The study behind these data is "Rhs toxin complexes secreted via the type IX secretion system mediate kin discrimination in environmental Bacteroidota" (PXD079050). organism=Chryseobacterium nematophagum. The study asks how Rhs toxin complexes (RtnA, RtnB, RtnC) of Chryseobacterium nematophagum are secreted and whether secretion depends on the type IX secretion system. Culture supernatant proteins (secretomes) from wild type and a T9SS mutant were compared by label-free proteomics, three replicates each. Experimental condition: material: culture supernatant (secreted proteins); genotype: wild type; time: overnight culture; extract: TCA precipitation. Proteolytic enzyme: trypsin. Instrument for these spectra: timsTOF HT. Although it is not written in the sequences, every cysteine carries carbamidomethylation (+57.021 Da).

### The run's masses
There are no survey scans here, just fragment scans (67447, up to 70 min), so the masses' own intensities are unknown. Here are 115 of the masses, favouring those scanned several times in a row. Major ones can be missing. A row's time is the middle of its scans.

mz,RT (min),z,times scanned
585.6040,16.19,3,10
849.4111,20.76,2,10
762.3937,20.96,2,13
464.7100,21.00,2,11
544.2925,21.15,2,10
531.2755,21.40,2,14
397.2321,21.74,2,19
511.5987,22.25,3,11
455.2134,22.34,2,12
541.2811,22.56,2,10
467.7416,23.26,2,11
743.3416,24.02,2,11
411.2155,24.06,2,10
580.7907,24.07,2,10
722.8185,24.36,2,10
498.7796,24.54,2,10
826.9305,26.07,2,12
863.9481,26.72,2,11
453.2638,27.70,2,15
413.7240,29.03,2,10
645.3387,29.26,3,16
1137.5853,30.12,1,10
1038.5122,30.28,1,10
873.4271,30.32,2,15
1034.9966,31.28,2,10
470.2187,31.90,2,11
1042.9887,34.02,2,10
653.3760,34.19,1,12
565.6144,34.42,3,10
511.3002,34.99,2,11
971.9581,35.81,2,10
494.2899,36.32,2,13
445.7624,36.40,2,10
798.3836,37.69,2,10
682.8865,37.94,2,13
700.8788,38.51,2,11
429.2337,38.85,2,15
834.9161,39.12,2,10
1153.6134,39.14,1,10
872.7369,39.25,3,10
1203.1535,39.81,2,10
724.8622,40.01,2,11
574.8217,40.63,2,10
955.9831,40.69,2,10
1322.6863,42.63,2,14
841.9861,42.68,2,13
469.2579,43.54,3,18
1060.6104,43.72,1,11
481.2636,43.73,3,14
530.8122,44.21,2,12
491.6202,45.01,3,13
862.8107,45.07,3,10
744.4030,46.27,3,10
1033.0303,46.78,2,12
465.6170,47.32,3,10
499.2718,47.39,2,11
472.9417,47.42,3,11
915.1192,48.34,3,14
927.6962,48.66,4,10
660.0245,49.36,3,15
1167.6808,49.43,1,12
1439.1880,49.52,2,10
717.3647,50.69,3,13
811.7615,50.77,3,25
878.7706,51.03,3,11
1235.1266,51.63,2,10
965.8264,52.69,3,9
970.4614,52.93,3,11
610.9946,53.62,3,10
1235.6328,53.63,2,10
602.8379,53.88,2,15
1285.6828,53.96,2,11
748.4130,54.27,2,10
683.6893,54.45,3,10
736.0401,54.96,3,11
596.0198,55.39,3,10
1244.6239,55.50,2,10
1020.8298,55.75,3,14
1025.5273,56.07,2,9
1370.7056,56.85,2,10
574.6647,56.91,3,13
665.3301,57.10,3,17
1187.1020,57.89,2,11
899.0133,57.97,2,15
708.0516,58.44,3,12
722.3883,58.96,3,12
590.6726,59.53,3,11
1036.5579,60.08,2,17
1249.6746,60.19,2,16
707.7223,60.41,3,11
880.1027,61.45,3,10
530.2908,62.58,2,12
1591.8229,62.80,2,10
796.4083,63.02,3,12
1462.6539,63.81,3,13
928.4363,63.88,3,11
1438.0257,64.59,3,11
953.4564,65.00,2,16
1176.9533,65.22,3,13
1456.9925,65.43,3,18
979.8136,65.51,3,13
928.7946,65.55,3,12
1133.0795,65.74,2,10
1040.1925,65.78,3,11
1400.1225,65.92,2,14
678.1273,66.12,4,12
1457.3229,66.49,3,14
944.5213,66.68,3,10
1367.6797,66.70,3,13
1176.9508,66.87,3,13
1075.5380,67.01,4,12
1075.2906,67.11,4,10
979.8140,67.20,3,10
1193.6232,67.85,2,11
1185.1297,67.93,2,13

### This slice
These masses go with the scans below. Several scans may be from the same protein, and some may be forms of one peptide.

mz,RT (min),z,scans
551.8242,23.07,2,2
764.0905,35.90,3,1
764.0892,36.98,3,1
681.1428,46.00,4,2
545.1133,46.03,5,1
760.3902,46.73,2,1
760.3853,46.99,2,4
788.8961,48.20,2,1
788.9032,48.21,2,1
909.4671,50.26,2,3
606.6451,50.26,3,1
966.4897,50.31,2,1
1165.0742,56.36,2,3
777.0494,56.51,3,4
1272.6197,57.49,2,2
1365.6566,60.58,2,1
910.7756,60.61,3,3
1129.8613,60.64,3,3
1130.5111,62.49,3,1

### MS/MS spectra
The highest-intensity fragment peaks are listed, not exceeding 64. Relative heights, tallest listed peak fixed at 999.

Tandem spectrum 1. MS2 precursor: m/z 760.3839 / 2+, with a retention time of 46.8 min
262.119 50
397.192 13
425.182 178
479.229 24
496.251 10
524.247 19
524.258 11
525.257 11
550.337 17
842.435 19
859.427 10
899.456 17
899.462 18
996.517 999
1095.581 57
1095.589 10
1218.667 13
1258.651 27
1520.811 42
Annotation:
mz,ion
550.337,y4
842.435,y6
899.462,y7
996.517,y8
1095.581,y9
1258.651,y10
262.119,b2
425.182,b3
524.247,b4
397.192,a3
Top hit: FNYVPGYEYVLR
P(correct): 99%

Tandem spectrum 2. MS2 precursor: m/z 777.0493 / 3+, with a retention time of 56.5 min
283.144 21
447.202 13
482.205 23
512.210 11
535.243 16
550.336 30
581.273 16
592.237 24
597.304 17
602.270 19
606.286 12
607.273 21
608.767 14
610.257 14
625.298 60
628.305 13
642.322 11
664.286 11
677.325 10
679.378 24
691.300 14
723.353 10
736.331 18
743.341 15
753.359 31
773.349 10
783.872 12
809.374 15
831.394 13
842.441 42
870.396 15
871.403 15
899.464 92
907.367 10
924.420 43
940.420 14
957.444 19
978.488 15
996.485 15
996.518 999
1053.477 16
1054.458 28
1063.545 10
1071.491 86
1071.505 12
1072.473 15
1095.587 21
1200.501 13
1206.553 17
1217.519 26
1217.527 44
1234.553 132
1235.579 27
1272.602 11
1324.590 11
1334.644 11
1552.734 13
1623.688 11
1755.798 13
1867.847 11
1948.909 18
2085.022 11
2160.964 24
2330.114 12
Against scan 1, the neutral mass is about 809.37 Da heavier. Recurring here: that scan's y4, y6, y7, y8 and y9. Shifted by that mass: that scan's b2 to 1071.491 (b9 here), b3 to 1234.553 (b10 here).
Annotation:
mz,ion
550.336,y4
679.378,y5
842.441,y6
899.464,y7
996.518,y8
1095.587,y9
512.210,b4
625.298,b5
753.359,b6
957.444,b8
1071.491,b9
1234.553,b10
736.331,b6-NH3
940.420,b8-NH3
1053.477,b9-H2O
1054.458,b9-NH3
1217.527,b10-NH3
283.144,a2
597.304,a5
1206.553,a10
447.202,int. QGFN
482.205,int. GFNY
Top hit: FYSNIQGFNYVPGYEYVLR
P(correct): 99%

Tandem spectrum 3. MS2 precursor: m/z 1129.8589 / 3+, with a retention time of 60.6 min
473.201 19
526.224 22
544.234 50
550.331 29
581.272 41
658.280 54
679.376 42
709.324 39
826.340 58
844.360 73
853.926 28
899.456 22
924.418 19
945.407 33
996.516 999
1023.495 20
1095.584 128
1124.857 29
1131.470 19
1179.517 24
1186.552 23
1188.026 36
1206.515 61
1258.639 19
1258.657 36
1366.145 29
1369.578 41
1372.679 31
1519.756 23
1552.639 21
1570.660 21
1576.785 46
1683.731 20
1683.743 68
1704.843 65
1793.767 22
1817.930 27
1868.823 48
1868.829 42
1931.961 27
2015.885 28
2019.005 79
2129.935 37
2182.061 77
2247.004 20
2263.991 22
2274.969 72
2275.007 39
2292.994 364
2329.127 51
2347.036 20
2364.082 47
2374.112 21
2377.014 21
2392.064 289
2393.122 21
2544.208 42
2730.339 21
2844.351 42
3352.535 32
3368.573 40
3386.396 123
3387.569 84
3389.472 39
Relative to scan 2, the neutral mass is about 1058.43 Da heavier. The peaks in common include scan 2's y4, y5, y7, y8 and y9. Shifted by that mass: that scan's b4 to 1570.660 (b13 here), b5 to 1683.743 (b14 here), b8 to 2015.885 (b17 here), b9 to 2129.935 (b18 here), b10 to 2292.994 (b19 here).
Annotation:
mz,ion
550.331,y4
679.376,y5
899.456,y7
996.516,y8
1095.584,y9
1258.639,y10
1372.679,y11
1519.756,y12
1576.785,y13
1704.843,y14
1817.930,y15
1931.961,y16
2019.005,y17
2182.061,y18
2329.127,y19
2544.208,y21
2730.339,y22
2844.351,y23
473.201,b4
544.234,b5
658.280,b6
844.360,b7
945.407,b8
1206.515,b10
1369.578,b11
1570.660,b13
1683.743,b14
1868.823,b16
2015.885,b17
2129.935,b18
2292.994,b19
2392.064,b20
526.224,b5-H2O
826.340,b7-H2O
1552.639,b13-H2O
1793.767,b15-H2O
2274.969,b19-H2O
2364.082,a20
3387.569,parent
709.324,int. PGYEYV
Top hit: ETQNANWTNFYSNIQGFNYVPGYEYVLR
P(correct): 99%

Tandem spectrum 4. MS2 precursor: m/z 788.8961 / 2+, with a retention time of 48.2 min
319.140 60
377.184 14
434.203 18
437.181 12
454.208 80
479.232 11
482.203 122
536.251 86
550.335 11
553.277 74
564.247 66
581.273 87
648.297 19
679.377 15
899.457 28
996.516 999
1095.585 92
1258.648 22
Relative to scan 1, this peptide measures about 57.02 Da heavier. Recurring here: scan 1's y4, y7, y8, y9 and y10. Moved by the same mass: that scan's b2 to 319.140 (b3 here), b3 to 482.203 (b4 here), b4 to 581.273 (b5 here).
Annotation:
mz,ion
550.335,y4
679.377,y5
899.457,y7
996.516,y8
1095.585,y9
1258.648,y10
319.140,b3
482.203,b4
581.273,b5
564.247,b5-NH3
454.208,a4
553.277,a5
377.184,int. NYV
Top hit: GFNYVPGYEYVLR
P(correct): 99%

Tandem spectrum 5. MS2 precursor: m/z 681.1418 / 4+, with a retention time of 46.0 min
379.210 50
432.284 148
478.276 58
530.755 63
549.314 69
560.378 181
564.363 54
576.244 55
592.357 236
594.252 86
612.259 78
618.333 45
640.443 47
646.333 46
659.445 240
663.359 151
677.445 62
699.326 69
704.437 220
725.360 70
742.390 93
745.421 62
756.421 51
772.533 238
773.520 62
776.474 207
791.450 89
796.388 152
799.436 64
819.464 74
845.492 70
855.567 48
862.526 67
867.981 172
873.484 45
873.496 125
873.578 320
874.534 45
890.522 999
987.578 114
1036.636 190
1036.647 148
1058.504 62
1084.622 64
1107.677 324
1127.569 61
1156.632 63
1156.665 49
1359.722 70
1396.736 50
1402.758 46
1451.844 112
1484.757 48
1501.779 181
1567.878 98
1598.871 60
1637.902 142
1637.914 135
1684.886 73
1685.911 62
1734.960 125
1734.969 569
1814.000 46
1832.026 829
Annotation:
mz,ion
432.284,y4
560.378,y5
659.445,y6
772.533,y7
873.578,y8
1036.636,y9
1107.677,y10
1451.844,y14
1637.914,y16
819.464,y16++
1734.960,y17
867.981,y17++
1832.026,y18
756.421,y22+++
592.357,b5
776.474,b7
890.522,b8
987.578,b9
1084.622,b10
1501.779,b15
1685.911,b17
855.567,y8-H2O
1814.000,y18-H2O
873.496,b8-NH3
1396.736,b14-H2O
1484.757,b15-NH3
742.390,b15-H2O++
564.363,a5
862.526,a8
379.210,int. QHI
478.276,int. VQHI
Top hit: VKVQHIANPPADGSSIAYTLVKVVSK
P(correct): 99%

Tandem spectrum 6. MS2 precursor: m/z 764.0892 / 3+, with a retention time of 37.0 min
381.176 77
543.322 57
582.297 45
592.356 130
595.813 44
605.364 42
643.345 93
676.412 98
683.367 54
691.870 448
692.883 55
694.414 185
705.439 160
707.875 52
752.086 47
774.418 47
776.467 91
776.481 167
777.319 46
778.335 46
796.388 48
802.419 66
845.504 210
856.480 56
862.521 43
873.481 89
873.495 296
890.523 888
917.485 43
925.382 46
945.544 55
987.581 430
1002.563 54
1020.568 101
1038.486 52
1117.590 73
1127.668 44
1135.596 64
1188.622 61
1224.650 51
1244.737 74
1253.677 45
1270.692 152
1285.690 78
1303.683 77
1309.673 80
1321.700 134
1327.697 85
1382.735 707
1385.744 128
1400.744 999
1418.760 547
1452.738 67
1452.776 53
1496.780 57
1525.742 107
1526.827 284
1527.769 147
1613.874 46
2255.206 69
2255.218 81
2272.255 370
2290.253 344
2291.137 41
Relative to scan 5, the neutral mass is about 431.29 Da lighter. Shared peaks include that scan's b5, b7, b8 and b9. Moved by the same mass: that scan's y14 to 1020.568 (y10 here), y17 to 1303.683 (y13 here), y18 to 1400.744 (y14 here).
Annotation:
mz,ion
694.414,y6
1020.568,y10
1135.596,y11
1303.683,y13
1400.744,y14
592.356,b5
705.439,b6
776.481,b7
890.523,b8
987.581,b9
1270.692,b12
1327.697,b13
707.875,b14++
605.364,y5-H2O
676.412,y6-H2O
945.544,y9-H2O
1002.563,y10-H2O
1117.590,y11-H2O
1188.622,y12-H2O
1285.690,y13-H2O
643.345,y13-H2O++
1382.735,y14-H2O
691.870,y14-H2O++
1496.780,y15-H2O
873.495,b8-NH3
1253.677,b12-NH3
862.521,a8
2290.253,parent
381.176,int. PPAD
Top hit: VKVQHIANPPADGSS(-h2o)IAYTLVK
P(correct): 60%
Could also be: VKVQHIANPPADGSSIAYT(-h2o)LVK (confidence 20%); VKVQHIANPPADGS(-h2o)SIAYTLVK (confidence 5%)

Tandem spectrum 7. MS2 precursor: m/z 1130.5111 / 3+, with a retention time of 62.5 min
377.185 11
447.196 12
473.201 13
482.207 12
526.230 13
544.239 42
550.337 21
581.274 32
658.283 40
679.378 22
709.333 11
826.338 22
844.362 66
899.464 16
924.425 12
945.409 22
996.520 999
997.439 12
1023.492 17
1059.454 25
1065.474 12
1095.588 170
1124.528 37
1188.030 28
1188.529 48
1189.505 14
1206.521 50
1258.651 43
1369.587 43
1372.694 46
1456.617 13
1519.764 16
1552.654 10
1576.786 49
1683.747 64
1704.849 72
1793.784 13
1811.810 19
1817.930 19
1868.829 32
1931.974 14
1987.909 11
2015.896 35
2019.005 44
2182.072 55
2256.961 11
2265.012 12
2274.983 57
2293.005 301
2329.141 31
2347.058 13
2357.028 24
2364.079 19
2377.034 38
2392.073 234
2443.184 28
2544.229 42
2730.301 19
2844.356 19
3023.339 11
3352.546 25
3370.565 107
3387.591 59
Compared with scan 3, this peptide measures about 1.96 Da heavier. Recurring here: scan 3's y5, y7, y8, y9, y10, y11, y12 and y13.
Annotation:
mz,ion
550.337,y4
679.378,y5
899.464,y7
996.520,y8
1095.588,y9
1258.651,y10
1372.694,y11
1519.764,y12
1576.786,y13
473.201,b4
544.239,b5
658.283,b6
844.362,b7
945.409,b8
1059.454,b9
1206.521,b10
1369.587,b11
1456.617,b12
526.230,b5-H2O
1189.505,b10-NH3
2377.034,b20-NH3
1124.528,parent-H2O+++
377.185,int. NYV
482.207,int. GFNY
Top hit: ETQNANWTNFYSN(deam)IQ(deam)GFNYVPGYEYVLR
P(correct): 99%

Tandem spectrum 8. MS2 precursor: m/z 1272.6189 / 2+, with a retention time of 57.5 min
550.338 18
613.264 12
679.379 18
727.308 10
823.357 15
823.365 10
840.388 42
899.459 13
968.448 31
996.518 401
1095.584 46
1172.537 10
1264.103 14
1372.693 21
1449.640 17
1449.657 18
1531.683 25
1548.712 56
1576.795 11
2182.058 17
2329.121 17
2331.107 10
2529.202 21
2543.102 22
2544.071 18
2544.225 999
Compared with scan 2, this peptide measures about 215.10 Da heavier. The peaks in common include that scan's y4, y5, y7, y8 and y9. Moved by the same mass: that scan's b4 to 727.308 (b6 here), b5 to 840.388 (b7 here), b6 to 968.448 (b8 here), b8 to 1172.537 (b10 here), b10 to 1449.640 (b12 here).
Annotation:
mz,ion
550.338,y4
679.379,y5
899.459,y7
996.518,y8
1095.584,y9
1372.693,y11
1576.795,y13
2182.058,y18
2329.121,y19
613.264,b5
727.308,b6
840.388,b7
968.448,b8
1172.537,b10
1449.640,b12
1548.712,b13
823.365,b7-NH3
1531.683,b13-NH3
1264.103,parent-NH3++
2544.225,parent
Top hit: TNFYSNIQGFNYVPGYEYVLR
P(correct): 99%

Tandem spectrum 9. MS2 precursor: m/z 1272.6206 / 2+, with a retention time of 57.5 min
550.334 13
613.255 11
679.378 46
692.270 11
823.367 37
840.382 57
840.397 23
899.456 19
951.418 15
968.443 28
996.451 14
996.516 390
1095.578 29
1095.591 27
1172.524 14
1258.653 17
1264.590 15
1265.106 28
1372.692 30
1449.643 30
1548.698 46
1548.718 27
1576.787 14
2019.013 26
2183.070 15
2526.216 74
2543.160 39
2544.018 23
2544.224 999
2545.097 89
Same precursor as scan 8 and at about the same time. The peaks in common include that scan's b13, y4, y5, y7, y8, y9, y11 and y13.
Annotation:
mz,ion
550.334,y4
679.378,y5
899.456,y7
996.516,y8
1095.578,y9
1258.653,y10
1372.692,y11
1576.787,y13
2019.013,y17
613.255,b5
840.382,b7
968.443,b8
1172.524,b10
1449.643,b12
1548.718,b13
823.367,b7-NH3
951.418,b8-NH3
2544.224,parent
Top hit: TNFYSNIQGFNYVPGYEYVLR
P(correct): 99%

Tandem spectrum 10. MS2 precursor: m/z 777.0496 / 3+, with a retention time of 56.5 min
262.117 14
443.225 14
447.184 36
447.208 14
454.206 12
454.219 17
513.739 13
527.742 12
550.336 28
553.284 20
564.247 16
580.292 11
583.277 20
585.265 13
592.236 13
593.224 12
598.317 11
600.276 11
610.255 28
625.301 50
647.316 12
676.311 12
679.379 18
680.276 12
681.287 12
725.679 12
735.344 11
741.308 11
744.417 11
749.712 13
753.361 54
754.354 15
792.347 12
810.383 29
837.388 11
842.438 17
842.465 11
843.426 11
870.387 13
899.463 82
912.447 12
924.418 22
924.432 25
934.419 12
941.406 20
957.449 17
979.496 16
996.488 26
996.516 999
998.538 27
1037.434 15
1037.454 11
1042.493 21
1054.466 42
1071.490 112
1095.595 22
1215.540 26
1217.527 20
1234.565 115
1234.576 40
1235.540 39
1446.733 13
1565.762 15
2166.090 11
The same precursor as scan 2 and at about the same time. Recurring here: that scan's b9, b10, y4, y5, y6, y7, y8 and y9.
Annotation:
mz,ion
550.336,y4
679.379,y5
842.438,y6
899.463,y7
996.516,y8
1095.595,y9
625.301,b5
753.361,b6
810.383,b7
957.449,b8
1071.490,b9
1234.565,b10
979.496,y8-NH3
735.344,b6-H2O
1054.466,b9-NH3
1217.527,b10-NH3
443.225,int. SNIQ
610.255,int. PGYEY
Top hit: FYSNIQGFNYVPGYEYVLR
P(correct): 99%

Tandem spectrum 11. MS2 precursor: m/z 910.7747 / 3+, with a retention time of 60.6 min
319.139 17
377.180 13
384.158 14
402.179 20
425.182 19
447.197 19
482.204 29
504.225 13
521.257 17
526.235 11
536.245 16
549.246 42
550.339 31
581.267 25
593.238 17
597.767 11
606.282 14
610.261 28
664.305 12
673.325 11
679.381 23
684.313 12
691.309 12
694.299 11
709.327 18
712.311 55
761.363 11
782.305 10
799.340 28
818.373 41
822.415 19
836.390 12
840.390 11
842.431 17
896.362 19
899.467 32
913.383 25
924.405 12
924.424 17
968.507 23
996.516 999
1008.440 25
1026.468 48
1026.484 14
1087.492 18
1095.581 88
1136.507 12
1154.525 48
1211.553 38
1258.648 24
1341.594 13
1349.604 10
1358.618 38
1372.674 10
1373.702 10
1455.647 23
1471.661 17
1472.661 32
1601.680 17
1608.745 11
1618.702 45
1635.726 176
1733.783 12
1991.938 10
Relative to scan 9, this peptide measures about 186.08 Da heavier. Shared peaks include that scan's y4, y5, y7, y8, y9, y10 and y11. Shifted by that mass: scan 9's b5 to 799.340 (b6 here), b7 to 1026.468 (b8 here), b8 to 1154.525 (b9 here), b10 to 1358.618 (b11 here), b12 to 1635.726 (b13 here).
Annotation:
mz,ion
550.339,y4
679.381,y5
842.431,y6
899.467,y7
996.516,y8
1095.581,y9
1258.648,y10
1372.674,y11
402.179,b3
549.246,b4
712.311,b5
799.340,b6
913.383,b7
1026.468,b8
1154.525,b9
1211.553,b10
1358.618,b11
1472.661,b12
1635.726,b13
694.299,b5-H2O
782.305,b6-NH3
896.362,b7-NH3
1136.507,b9-H2O
1341.594,b11-NH3
1455.647,b12-NH3
1618.702,b13-NH3
684.313,a5
319.139,int. GFN
377.180,int. NYV
425.182,int. NFY
447.197,int. QGFN
482.204,int. GFNY
Top hit: WTNFYSNIQGFNYVPGYEYVLR
P(correct): 99%

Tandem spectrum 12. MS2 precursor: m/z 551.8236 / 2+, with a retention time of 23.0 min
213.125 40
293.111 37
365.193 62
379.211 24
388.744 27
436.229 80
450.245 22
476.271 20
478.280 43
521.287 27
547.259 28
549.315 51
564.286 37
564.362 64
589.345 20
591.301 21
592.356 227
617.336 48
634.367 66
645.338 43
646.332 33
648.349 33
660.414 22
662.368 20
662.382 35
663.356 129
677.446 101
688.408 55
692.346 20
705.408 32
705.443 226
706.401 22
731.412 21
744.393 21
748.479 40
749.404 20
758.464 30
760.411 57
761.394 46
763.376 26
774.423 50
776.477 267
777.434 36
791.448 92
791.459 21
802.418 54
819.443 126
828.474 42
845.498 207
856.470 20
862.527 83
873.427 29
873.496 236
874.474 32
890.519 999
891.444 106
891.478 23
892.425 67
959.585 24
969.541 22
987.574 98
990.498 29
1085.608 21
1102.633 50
Against scan 5, this peptide measures about 1618.91 Da lighter. The peaks in common include scan 5's b5, b7, b8 and b9. Shifted by that mass: scan 5's y18 to 213.125 (y2 here).
Annotation:
mz,ion
213.125,y2
648.349,y6
592.356,b5
705.443,b6
776.477,b7
388.744,b7++
890.519,b8
987.574,b9
688.408,b6-NH3
758.464,b7-H2O
873.496,b8-NH3
564.362,a5
677.446,a6
748.479,a7
862.527,a8
959.585,a9
1102.633,parent
365.193,int. VQH
379.211,int. QHI
436.229,int. HIAN
450.245,int. QHIA
478.280,int. VQHI
Top hit: VKVQHIANPP
P(correct): 99%

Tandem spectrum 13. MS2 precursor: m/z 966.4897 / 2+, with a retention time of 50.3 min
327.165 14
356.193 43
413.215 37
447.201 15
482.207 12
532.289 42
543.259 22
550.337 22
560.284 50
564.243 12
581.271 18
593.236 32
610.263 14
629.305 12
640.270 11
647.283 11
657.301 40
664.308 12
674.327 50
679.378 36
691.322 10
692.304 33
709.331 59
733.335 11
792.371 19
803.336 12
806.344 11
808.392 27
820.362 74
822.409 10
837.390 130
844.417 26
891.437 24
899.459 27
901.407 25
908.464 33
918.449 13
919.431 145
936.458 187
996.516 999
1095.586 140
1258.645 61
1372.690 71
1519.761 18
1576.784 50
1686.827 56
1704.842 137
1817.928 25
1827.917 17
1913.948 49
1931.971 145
Relative to scan 4, the neutral mass is about 355.19 Da heavier. Recurring here: scan 4's y4, y5, y7, y8, y9 and y10. Shifted by that mass: that scan's b3 to 674.327 (b6 here), b4 to 837.390 (b7 here), b5 to 936.458 (b8 here).
Annotation:
mz,ion
550.337,y4
679.378,y5
899.459,y7
996.516,y8
1095.586,y9
1258.645,y10
1372.690,y11
1519.761,y12
1576.784,y13
1704.842,y14
1817.928,y15
356.193,b3
413.215,b4
560.284,b5
674.327,b6
837.390,b7
936.458,b8
1686.827,y14-H2O
844.417,y14-NH3++
543.259,b5-NH3
657.301,b6-NH3
820.362,b7-NH3
918.449,b8-H2O
919.431,b8-NH3
532.289,a5
908.464,a8
1931.971,parent
447.201,int. QGFN
482.207,int. GFNY
Top hit: NIQGFNYVPGYEYVLR
P(correct): 99%

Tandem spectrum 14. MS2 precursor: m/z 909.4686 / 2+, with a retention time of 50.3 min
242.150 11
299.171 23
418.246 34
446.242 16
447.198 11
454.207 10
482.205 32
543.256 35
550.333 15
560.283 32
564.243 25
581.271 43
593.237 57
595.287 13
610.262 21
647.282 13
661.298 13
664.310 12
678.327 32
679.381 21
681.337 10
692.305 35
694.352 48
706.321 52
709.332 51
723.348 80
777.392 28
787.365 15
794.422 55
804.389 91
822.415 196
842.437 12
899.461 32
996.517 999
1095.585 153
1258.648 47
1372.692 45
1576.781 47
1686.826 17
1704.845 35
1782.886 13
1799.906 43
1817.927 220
Relative to scan 13, this peptide measures about 114.04 Da lighter. Recurring here: that scan's y5, y7, y8, y9, y10, y11, y13 and y14. Shifted by that mass: scan 13's b3 to 242.150 (b2 here), b4 to 299.171 (b3 here), b5 to 446.242 (b4 here), b6 to 560.283 (b5 here), b7 to 723.348 (b6 here).
Annotation:
mz,ion
550.333,y4
679.381,y5
842.437,y6
899.461,y7
996.517,y8
1095.585,y9
1258.648,y10
1372.692,y11
1576.781,y13
1704.845,y14
242.150,b2
299.171,b3
446.242,b4
560.283,b5
723.348,b6
822.415,b7
1686.826,y14-H2O
543.256,b5-NH3
706.321,b6-NH3
418.246,a4
794.422,a7
1817.927,parent
447.198,int. QGFN
482.205,int. GFNY
Top hit: IQGFNYVPGYEYVLR
P(correct): 99%

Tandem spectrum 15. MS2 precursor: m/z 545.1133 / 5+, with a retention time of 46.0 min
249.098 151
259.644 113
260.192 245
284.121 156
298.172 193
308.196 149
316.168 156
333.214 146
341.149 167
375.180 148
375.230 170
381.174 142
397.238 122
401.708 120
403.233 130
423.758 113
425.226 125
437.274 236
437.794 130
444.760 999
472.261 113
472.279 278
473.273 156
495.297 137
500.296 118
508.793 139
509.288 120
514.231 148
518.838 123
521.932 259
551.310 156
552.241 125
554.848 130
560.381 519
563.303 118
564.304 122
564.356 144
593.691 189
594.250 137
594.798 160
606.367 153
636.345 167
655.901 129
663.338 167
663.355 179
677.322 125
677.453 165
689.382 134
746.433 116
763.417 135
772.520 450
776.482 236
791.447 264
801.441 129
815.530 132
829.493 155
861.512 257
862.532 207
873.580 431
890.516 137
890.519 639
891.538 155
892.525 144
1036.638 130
Same neutral mass as scan 5, at another charge and at about the same time. Shared peaks include that scan's b7, b8, y5, y7, y8 and y9.
Annotation:
mz,ion
333.214,y3
560.381,y5
772.520,y7
873.580,y8
1036.638,y9
776.482,b7
890.519,b8
472.261,b14+++
862.532,a8
341.149,int. PADG
Top hit: VKVQHIANPPADGSSIAYTLVKVVSK
P(correct): 90%

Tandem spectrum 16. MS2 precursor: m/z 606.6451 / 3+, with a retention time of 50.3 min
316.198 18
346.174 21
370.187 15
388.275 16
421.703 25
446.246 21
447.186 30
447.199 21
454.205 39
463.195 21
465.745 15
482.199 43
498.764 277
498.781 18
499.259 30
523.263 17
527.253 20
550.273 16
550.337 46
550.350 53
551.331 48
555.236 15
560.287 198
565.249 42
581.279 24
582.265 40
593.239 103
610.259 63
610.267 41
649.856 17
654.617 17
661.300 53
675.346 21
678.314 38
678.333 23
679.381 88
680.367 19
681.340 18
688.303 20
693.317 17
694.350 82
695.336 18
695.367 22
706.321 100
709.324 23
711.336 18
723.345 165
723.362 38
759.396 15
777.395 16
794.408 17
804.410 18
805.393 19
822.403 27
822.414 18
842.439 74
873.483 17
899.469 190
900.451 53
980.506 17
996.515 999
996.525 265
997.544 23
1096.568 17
The same neutral mass as scan 14, in a different charge state and at about the same time. Recurring here: scan 14's b5, b6, b7, y4, y5, y6, y7 and y8.
Annotation:
mz,ion
550.337,y4
679.381,y5
842.439,y6
899.469,y7
996.515,y8
498.764,y8++
446.246,b4
560.287,b5
723.345,b6
822.414,b7
678.333,y11-NH3++
706.321,b6-NH3
804.410,b7-H2O
805.393,b7-NH3
447.186,int. PGYE
447.199,int. QGFN
709.324,int. PGYEYV
Top hit: IQGFNYVPGYEYVLR
P(correct): 99%

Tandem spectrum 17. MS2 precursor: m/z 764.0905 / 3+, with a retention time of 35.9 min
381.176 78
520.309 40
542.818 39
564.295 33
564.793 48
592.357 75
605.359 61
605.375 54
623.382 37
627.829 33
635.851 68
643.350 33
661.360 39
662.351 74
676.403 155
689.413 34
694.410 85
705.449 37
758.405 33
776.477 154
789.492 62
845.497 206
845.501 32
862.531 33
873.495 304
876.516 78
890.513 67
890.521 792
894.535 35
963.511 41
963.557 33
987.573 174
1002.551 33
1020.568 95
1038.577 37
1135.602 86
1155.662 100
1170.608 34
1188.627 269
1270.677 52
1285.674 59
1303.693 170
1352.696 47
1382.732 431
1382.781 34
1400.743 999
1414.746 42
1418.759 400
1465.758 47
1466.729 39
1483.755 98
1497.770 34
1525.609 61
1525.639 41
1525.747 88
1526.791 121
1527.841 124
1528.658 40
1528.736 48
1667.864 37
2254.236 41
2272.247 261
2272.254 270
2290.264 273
Annotation:
mz,ion
605.359,y5
676.403,y6
789.492,y7
876.516,y8
963.557,y9
1020.568,y10
1135.602,y11
1303.693,y13
1400.743,y14
592.357,b5
705.449,b6
776.477,b7
890.521,b8
987.573,b9
542.818,b10++
1155.662,b11
1270.677,b12
635.851,b12++
1414.746,b14
1002.551,y10-H2O
1188.627,y12-H2O
1285.674,y13-H2O
643.350,y13-H2O++
1382.732,y14-H2O
1497.770,y15-NH3
873.495,b8-NH3
1483.755,b15-H2O
862.531,a8
758.405,parent-NH3+++
2290.264,parent
381.176,int. PPAD
Top hit: VKVQHIANPPADGSSIAYT(-h2o)LVK
P(correct): 50%
Could also be: VKVQHIANPPADGSS(-h2o)IAYTLVK (confidence 25%); VKVQHIANPPADGS(-h2o)SIAYTLVK (confidence 10%)

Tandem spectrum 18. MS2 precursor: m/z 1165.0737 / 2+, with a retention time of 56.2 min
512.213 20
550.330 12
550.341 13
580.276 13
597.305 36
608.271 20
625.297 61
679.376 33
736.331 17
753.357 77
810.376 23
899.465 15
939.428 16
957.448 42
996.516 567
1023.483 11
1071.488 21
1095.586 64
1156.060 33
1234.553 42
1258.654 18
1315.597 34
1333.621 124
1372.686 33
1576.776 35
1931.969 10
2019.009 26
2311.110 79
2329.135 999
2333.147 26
Same neutral mass as scan 10, at another charge and at about the same time. The peaks in common include that scan's b8, b9, b10, y4, y5, y7, y8 and y9.
Annotation:
mz,ion
550.330,y4
679.376,y5
899.465,y7
996.516,y8
1095.586,y9
1258.654,y10
1372.686,y11
1576.776,y13
1931.969,y16
2019.009,y17
512.213,b4
625.297,b5
753.357,b6
810.376,b7
957.448,b8
1071.488,b9
1234.553,b10
1333.621,b11
608.271,b5-NH3
736.331,b6-NH3
939.428,b8-H2O
1315.597,b11-H2O
597.305,a5
1156.060,parent-H2O++
2329.135,parent
Top hit: FYSNIQGFNYVPGYEYVLR
P(correct): 99%

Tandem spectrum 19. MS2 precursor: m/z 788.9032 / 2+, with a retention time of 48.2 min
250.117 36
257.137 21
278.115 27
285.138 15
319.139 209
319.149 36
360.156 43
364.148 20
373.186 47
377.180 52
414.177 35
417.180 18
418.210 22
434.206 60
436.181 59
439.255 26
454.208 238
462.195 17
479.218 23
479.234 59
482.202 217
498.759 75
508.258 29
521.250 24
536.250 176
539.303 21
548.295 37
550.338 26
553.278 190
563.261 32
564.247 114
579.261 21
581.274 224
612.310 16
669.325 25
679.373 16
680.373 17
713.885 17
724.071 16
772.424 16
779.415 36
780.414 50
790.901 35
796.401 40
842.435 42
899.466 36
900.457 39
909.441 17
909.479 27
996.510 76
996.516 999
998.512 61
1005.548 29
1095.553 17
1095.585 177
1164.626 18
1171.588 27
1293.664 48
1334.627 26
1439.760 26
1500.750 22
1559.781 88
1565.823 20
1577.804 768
The same precursor as scan 4 and at about the same time. Shared peaks include that scan's b3, b4, b5, y4, y5, y7, y8 and y9.
Annotation:
mz,ion
550.338,y4
679.373,y5
842.435,y6
899.466,y7
996.516,y8
498.759,y8++
1095.585,y9
548.295,y9++
319.139,b3
482.202,b4
581.274,b5
563.261,b5-H2O
564.247,b5-NH3
454.208,a4
553.278,a5
250.117,int. NY-CO
278.115,int. NY
377.180,int. NYV
Top hit: GFNYVPGYEYVLR
P(correct): 99%

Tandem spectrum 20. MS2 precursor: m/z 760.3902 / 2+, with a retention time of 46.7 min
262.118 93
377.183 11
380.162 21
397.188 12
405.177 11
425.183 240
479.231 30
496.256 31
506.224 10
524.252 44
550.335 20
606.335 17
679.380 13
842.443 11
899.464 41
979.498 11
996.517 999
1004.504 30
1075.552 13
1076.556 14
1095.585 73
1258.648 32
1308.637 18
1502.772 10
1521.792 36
Same precursor as scan 1 and at about the same time. The peaks in common include scan 1's b3, b4, y4, y6, y7, y8, y9 and y10.
Annotation:
mz,ion
550.335,y4
679.380,y5
842.443,y6
899.464,y7
996.517,y8
1095.585,y9
1258.648,y10
262.118,b2
425.183,b3
524.252,b4
979.498,y8-NH3
397.188,a3
496.256,a4
377.183,int. NYV
Top hit: FNYVPGYEYVLR
P(correct): 99%

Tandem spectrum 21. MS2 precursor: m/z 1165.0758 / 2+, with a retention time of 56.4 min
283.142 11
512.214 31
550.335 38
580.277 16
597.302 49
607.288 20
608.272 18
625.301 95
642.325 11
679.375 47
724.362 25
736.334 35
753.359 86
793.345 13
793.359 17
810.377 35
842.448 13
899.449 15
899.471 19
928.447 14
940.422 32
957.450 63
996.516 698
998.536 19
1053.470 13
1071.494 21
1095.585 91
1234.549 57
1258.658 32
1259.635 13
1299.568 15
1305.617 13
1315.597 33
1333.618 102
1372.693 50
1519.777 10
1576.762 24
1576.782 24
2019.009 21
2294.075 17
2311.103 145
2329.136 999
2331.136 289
The same precursor as scan 18 and at about the same time. The peaks in common include that scan's y5, y7, y8, y9, y10, y11, y13 and y17.
Annotation:
mz,ion
550.335,y4
679.375,y5
842.448,y6
899.471,y7
996.516,y8
1095.585,y9
1258.658,y10
1372.693,y11
1519.777,y12
1576.782,y13
2019.009,y17
512.214,b4
625.301,b5
753.359,b6
810.377,b7
957.450,b8
1071.494,b9
1234.549,b10
1333.618,b11
607.288,b5-H2O
608.272,b5-NH3
736.334,b6-NH3
793.345,b7-NH3
940.422,b8-NH3
1053.470,b9-H2O
1315.597,b11-H2O
283.142,a2
597.302,a5
2329.136,parent
Top hit: FYSNIQGFNYVPGYEYVLR
P(correct): 99%

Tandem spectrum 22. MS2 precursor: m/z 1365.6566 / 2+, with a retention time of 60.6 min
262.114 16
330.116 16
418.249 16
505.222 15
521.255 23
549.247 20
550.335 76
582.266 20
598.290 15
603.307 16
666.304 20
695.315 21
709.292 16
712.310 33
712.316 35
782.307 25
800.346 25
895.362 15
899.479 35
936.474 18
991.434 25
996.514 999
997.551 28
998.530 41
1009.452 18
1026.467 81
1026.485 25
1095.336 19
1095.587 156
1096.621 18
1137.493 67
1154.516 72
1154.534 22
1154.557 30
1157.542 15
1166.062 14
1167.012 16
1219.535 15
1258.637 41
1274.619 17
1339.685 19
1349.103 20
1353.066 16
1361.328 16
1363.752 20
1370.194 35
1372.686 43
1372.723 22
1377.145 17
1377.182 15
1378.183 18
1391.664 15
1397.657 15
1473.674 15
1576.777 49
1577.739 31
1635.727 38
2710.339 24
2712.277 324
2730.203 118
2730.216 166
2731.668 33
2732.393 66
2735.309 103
Same neutral mass as scan 11, in a different charge state and at about the same time. Shared peaks include scan 11's b8, b9, b13, y4, y8, y9, y10 and y11.
Annotation:
mz,ion
550.335,y4
996.514,y8
1095.587,y9
1258.637,y10
1372.686,y11
1576.777,y13
549.247,b4
712.310,b5
1026.467,b8
1154.534,b9
1635.727,b13
782.307,b6-NH3
895.362,b7-H2O
1009.452,b8-NH3
1137.493,b9-NH3
521.255,a4
Top hit: WTNFYSNIQGFNYVPGYEYVLR
P(correct): 90%

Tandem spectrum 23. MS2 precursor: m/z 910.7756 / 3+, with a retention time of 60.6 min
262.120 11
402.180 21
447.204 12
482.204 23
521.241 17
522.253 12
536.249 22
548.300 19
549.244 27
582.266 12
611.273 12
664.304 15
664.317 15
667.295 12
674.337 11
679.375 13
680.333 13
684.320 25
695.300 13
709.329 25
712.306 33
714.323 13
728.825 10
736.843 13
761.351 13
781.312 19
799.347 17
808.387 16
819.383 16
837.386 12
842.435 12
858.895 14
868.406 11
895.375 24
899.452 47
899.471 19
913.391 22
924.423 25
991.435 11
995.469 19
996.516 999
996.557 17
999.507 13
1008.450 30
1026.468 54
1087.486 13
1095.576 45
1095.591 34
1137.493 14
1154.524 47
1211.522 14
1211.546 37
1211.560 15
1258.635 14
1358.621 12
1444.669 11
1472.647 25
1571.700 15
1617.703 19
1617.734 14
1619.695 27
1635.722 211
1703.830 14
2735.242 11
The same precursor as scan 11 and at about the same time. The peaks in common include scan 11's b12, b13, y5, y6, y7, y8, y9 and y10.
Annotation:
mz,ion
679.375,y5
842.435,y6
899.471,y7
996.516,y8
1095.591,y9
548.300,y9++
1258.635,y10
402.180,b3
549.244,b4
712.306,b5
799.347,b6
913.391,b7
1026.468,b8
1154.524,b9
1211.546,b10
1358.621,b11
1472.647,b12
1635.722,b13
895.375,b7-H2O
1008.450,b8-H2O
1137.493,b9-NH3
1617.703,b13-H2O
1444.669,a12
262.120,int. NF
482.204,int. GFNY
Top hit: WTNFYSNIQGFNYVPGYEYVLR
P(correct): 98%

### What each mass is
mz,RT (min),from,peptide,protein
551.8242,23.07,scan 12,VKVQHIANPP,DUF4377 domain-containing protein (A0A3M7LDV6)
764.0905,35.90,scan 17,VKVQHIANPPADGSSIAYT(-h2o)LVK (site uncertain),DUF4377 domain-containing protein (A0A3M7LDV6)
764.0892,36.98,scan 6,VKVQHIANPPADGSS(-h2o)IAYTLVK (site uncertain),DUF4377 domain-containing protein (A0A3M7LDV6)
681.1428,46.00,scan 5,VKVQHIANPPADGSSIAYTLVKVVSK,DUF4377 domain-containing protein (A0A3M7LDV6)
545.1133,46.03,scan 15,VKVQHIANPPADGSSIAYTLVKVVSK,DUF4377 domain-containing protein (A0A3M7LDV6)
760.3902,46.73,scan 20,FNYVPGYEYVLR,DUF4377 domain-containing protein (A0A3M7LDV6)
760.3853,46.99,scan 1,FNYVPGYEYVLR,DUF4377 domain-containing protein (A0A3M7LDV6)
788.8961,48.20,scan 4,GFNYVPGYEYVLR,DUF4377 domain-containing protein (A0A3M7LDV6)
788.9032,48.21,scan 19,GFNYVPGYEYVLR,DUF4377 domain-containing protein (A0A3M7LDV6)
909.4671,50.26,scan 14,IQGFNYVPGYEYVLR,DUF4377 domain-containing protein (A0A3M7LDV6)
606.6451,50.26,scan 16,IQGFNYVPGYEYVLR,DUF4377 domain-containing protein (A0A3M7LDV6)
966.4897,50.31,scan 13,NIQGFNYVPGYEYVLR,DUF4377 domain-containing protein (A0A3M7LDV6)
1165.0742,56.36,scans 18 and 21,FYSNIQGFNYVPGYEYVLR,DUF4377 domain-containing protein (A0A3M7LDV6)
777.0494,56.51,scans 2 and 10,FYSNIQGFNYVPGYEYVLR,DUF4377 domain-containing protein (A0A3M7LDV6)
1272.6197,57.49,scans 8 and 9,TNFYSNIQGFNYVPGYEYVLR,DUF4377 domain-containing protein (A0A3M7LDV6)
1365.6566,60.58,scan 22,WTNFYSNIQGFNYVPGYEYVLR,DUF4377 domain-containing protein (A0A3M7LDV6)
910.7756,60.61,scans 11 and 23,WTNFYSNIQGFNYVPGYEYVLR,DUF4377 domain-containing protein (A0A3M7LDV6)
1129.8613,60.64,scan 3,ETQNANWTNFYSNIQGFNYVPGYEYVLR,DUF4377 domain-containing protein (A0A3M7LDV6)
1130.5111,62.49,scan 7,ETQNANWTNFYSN(deam)IQ(deam)GFNYVPGYEYVLR,DUF4377 domain-containing protein (A0A3M7LDV6)

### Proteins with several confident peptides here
- Scans 1, 2, 3, 4, 5, 6, 7, 8, 9, 10, 11, 12, 13, 14, 15, 16, 17, 18, 19, 20, 21, 22 and 23: 11 peptides of DUF4377 domain-containing protein (D1632_09285, A0A3M7LDV6). These scans cover residues 64-117 of its 120 residues.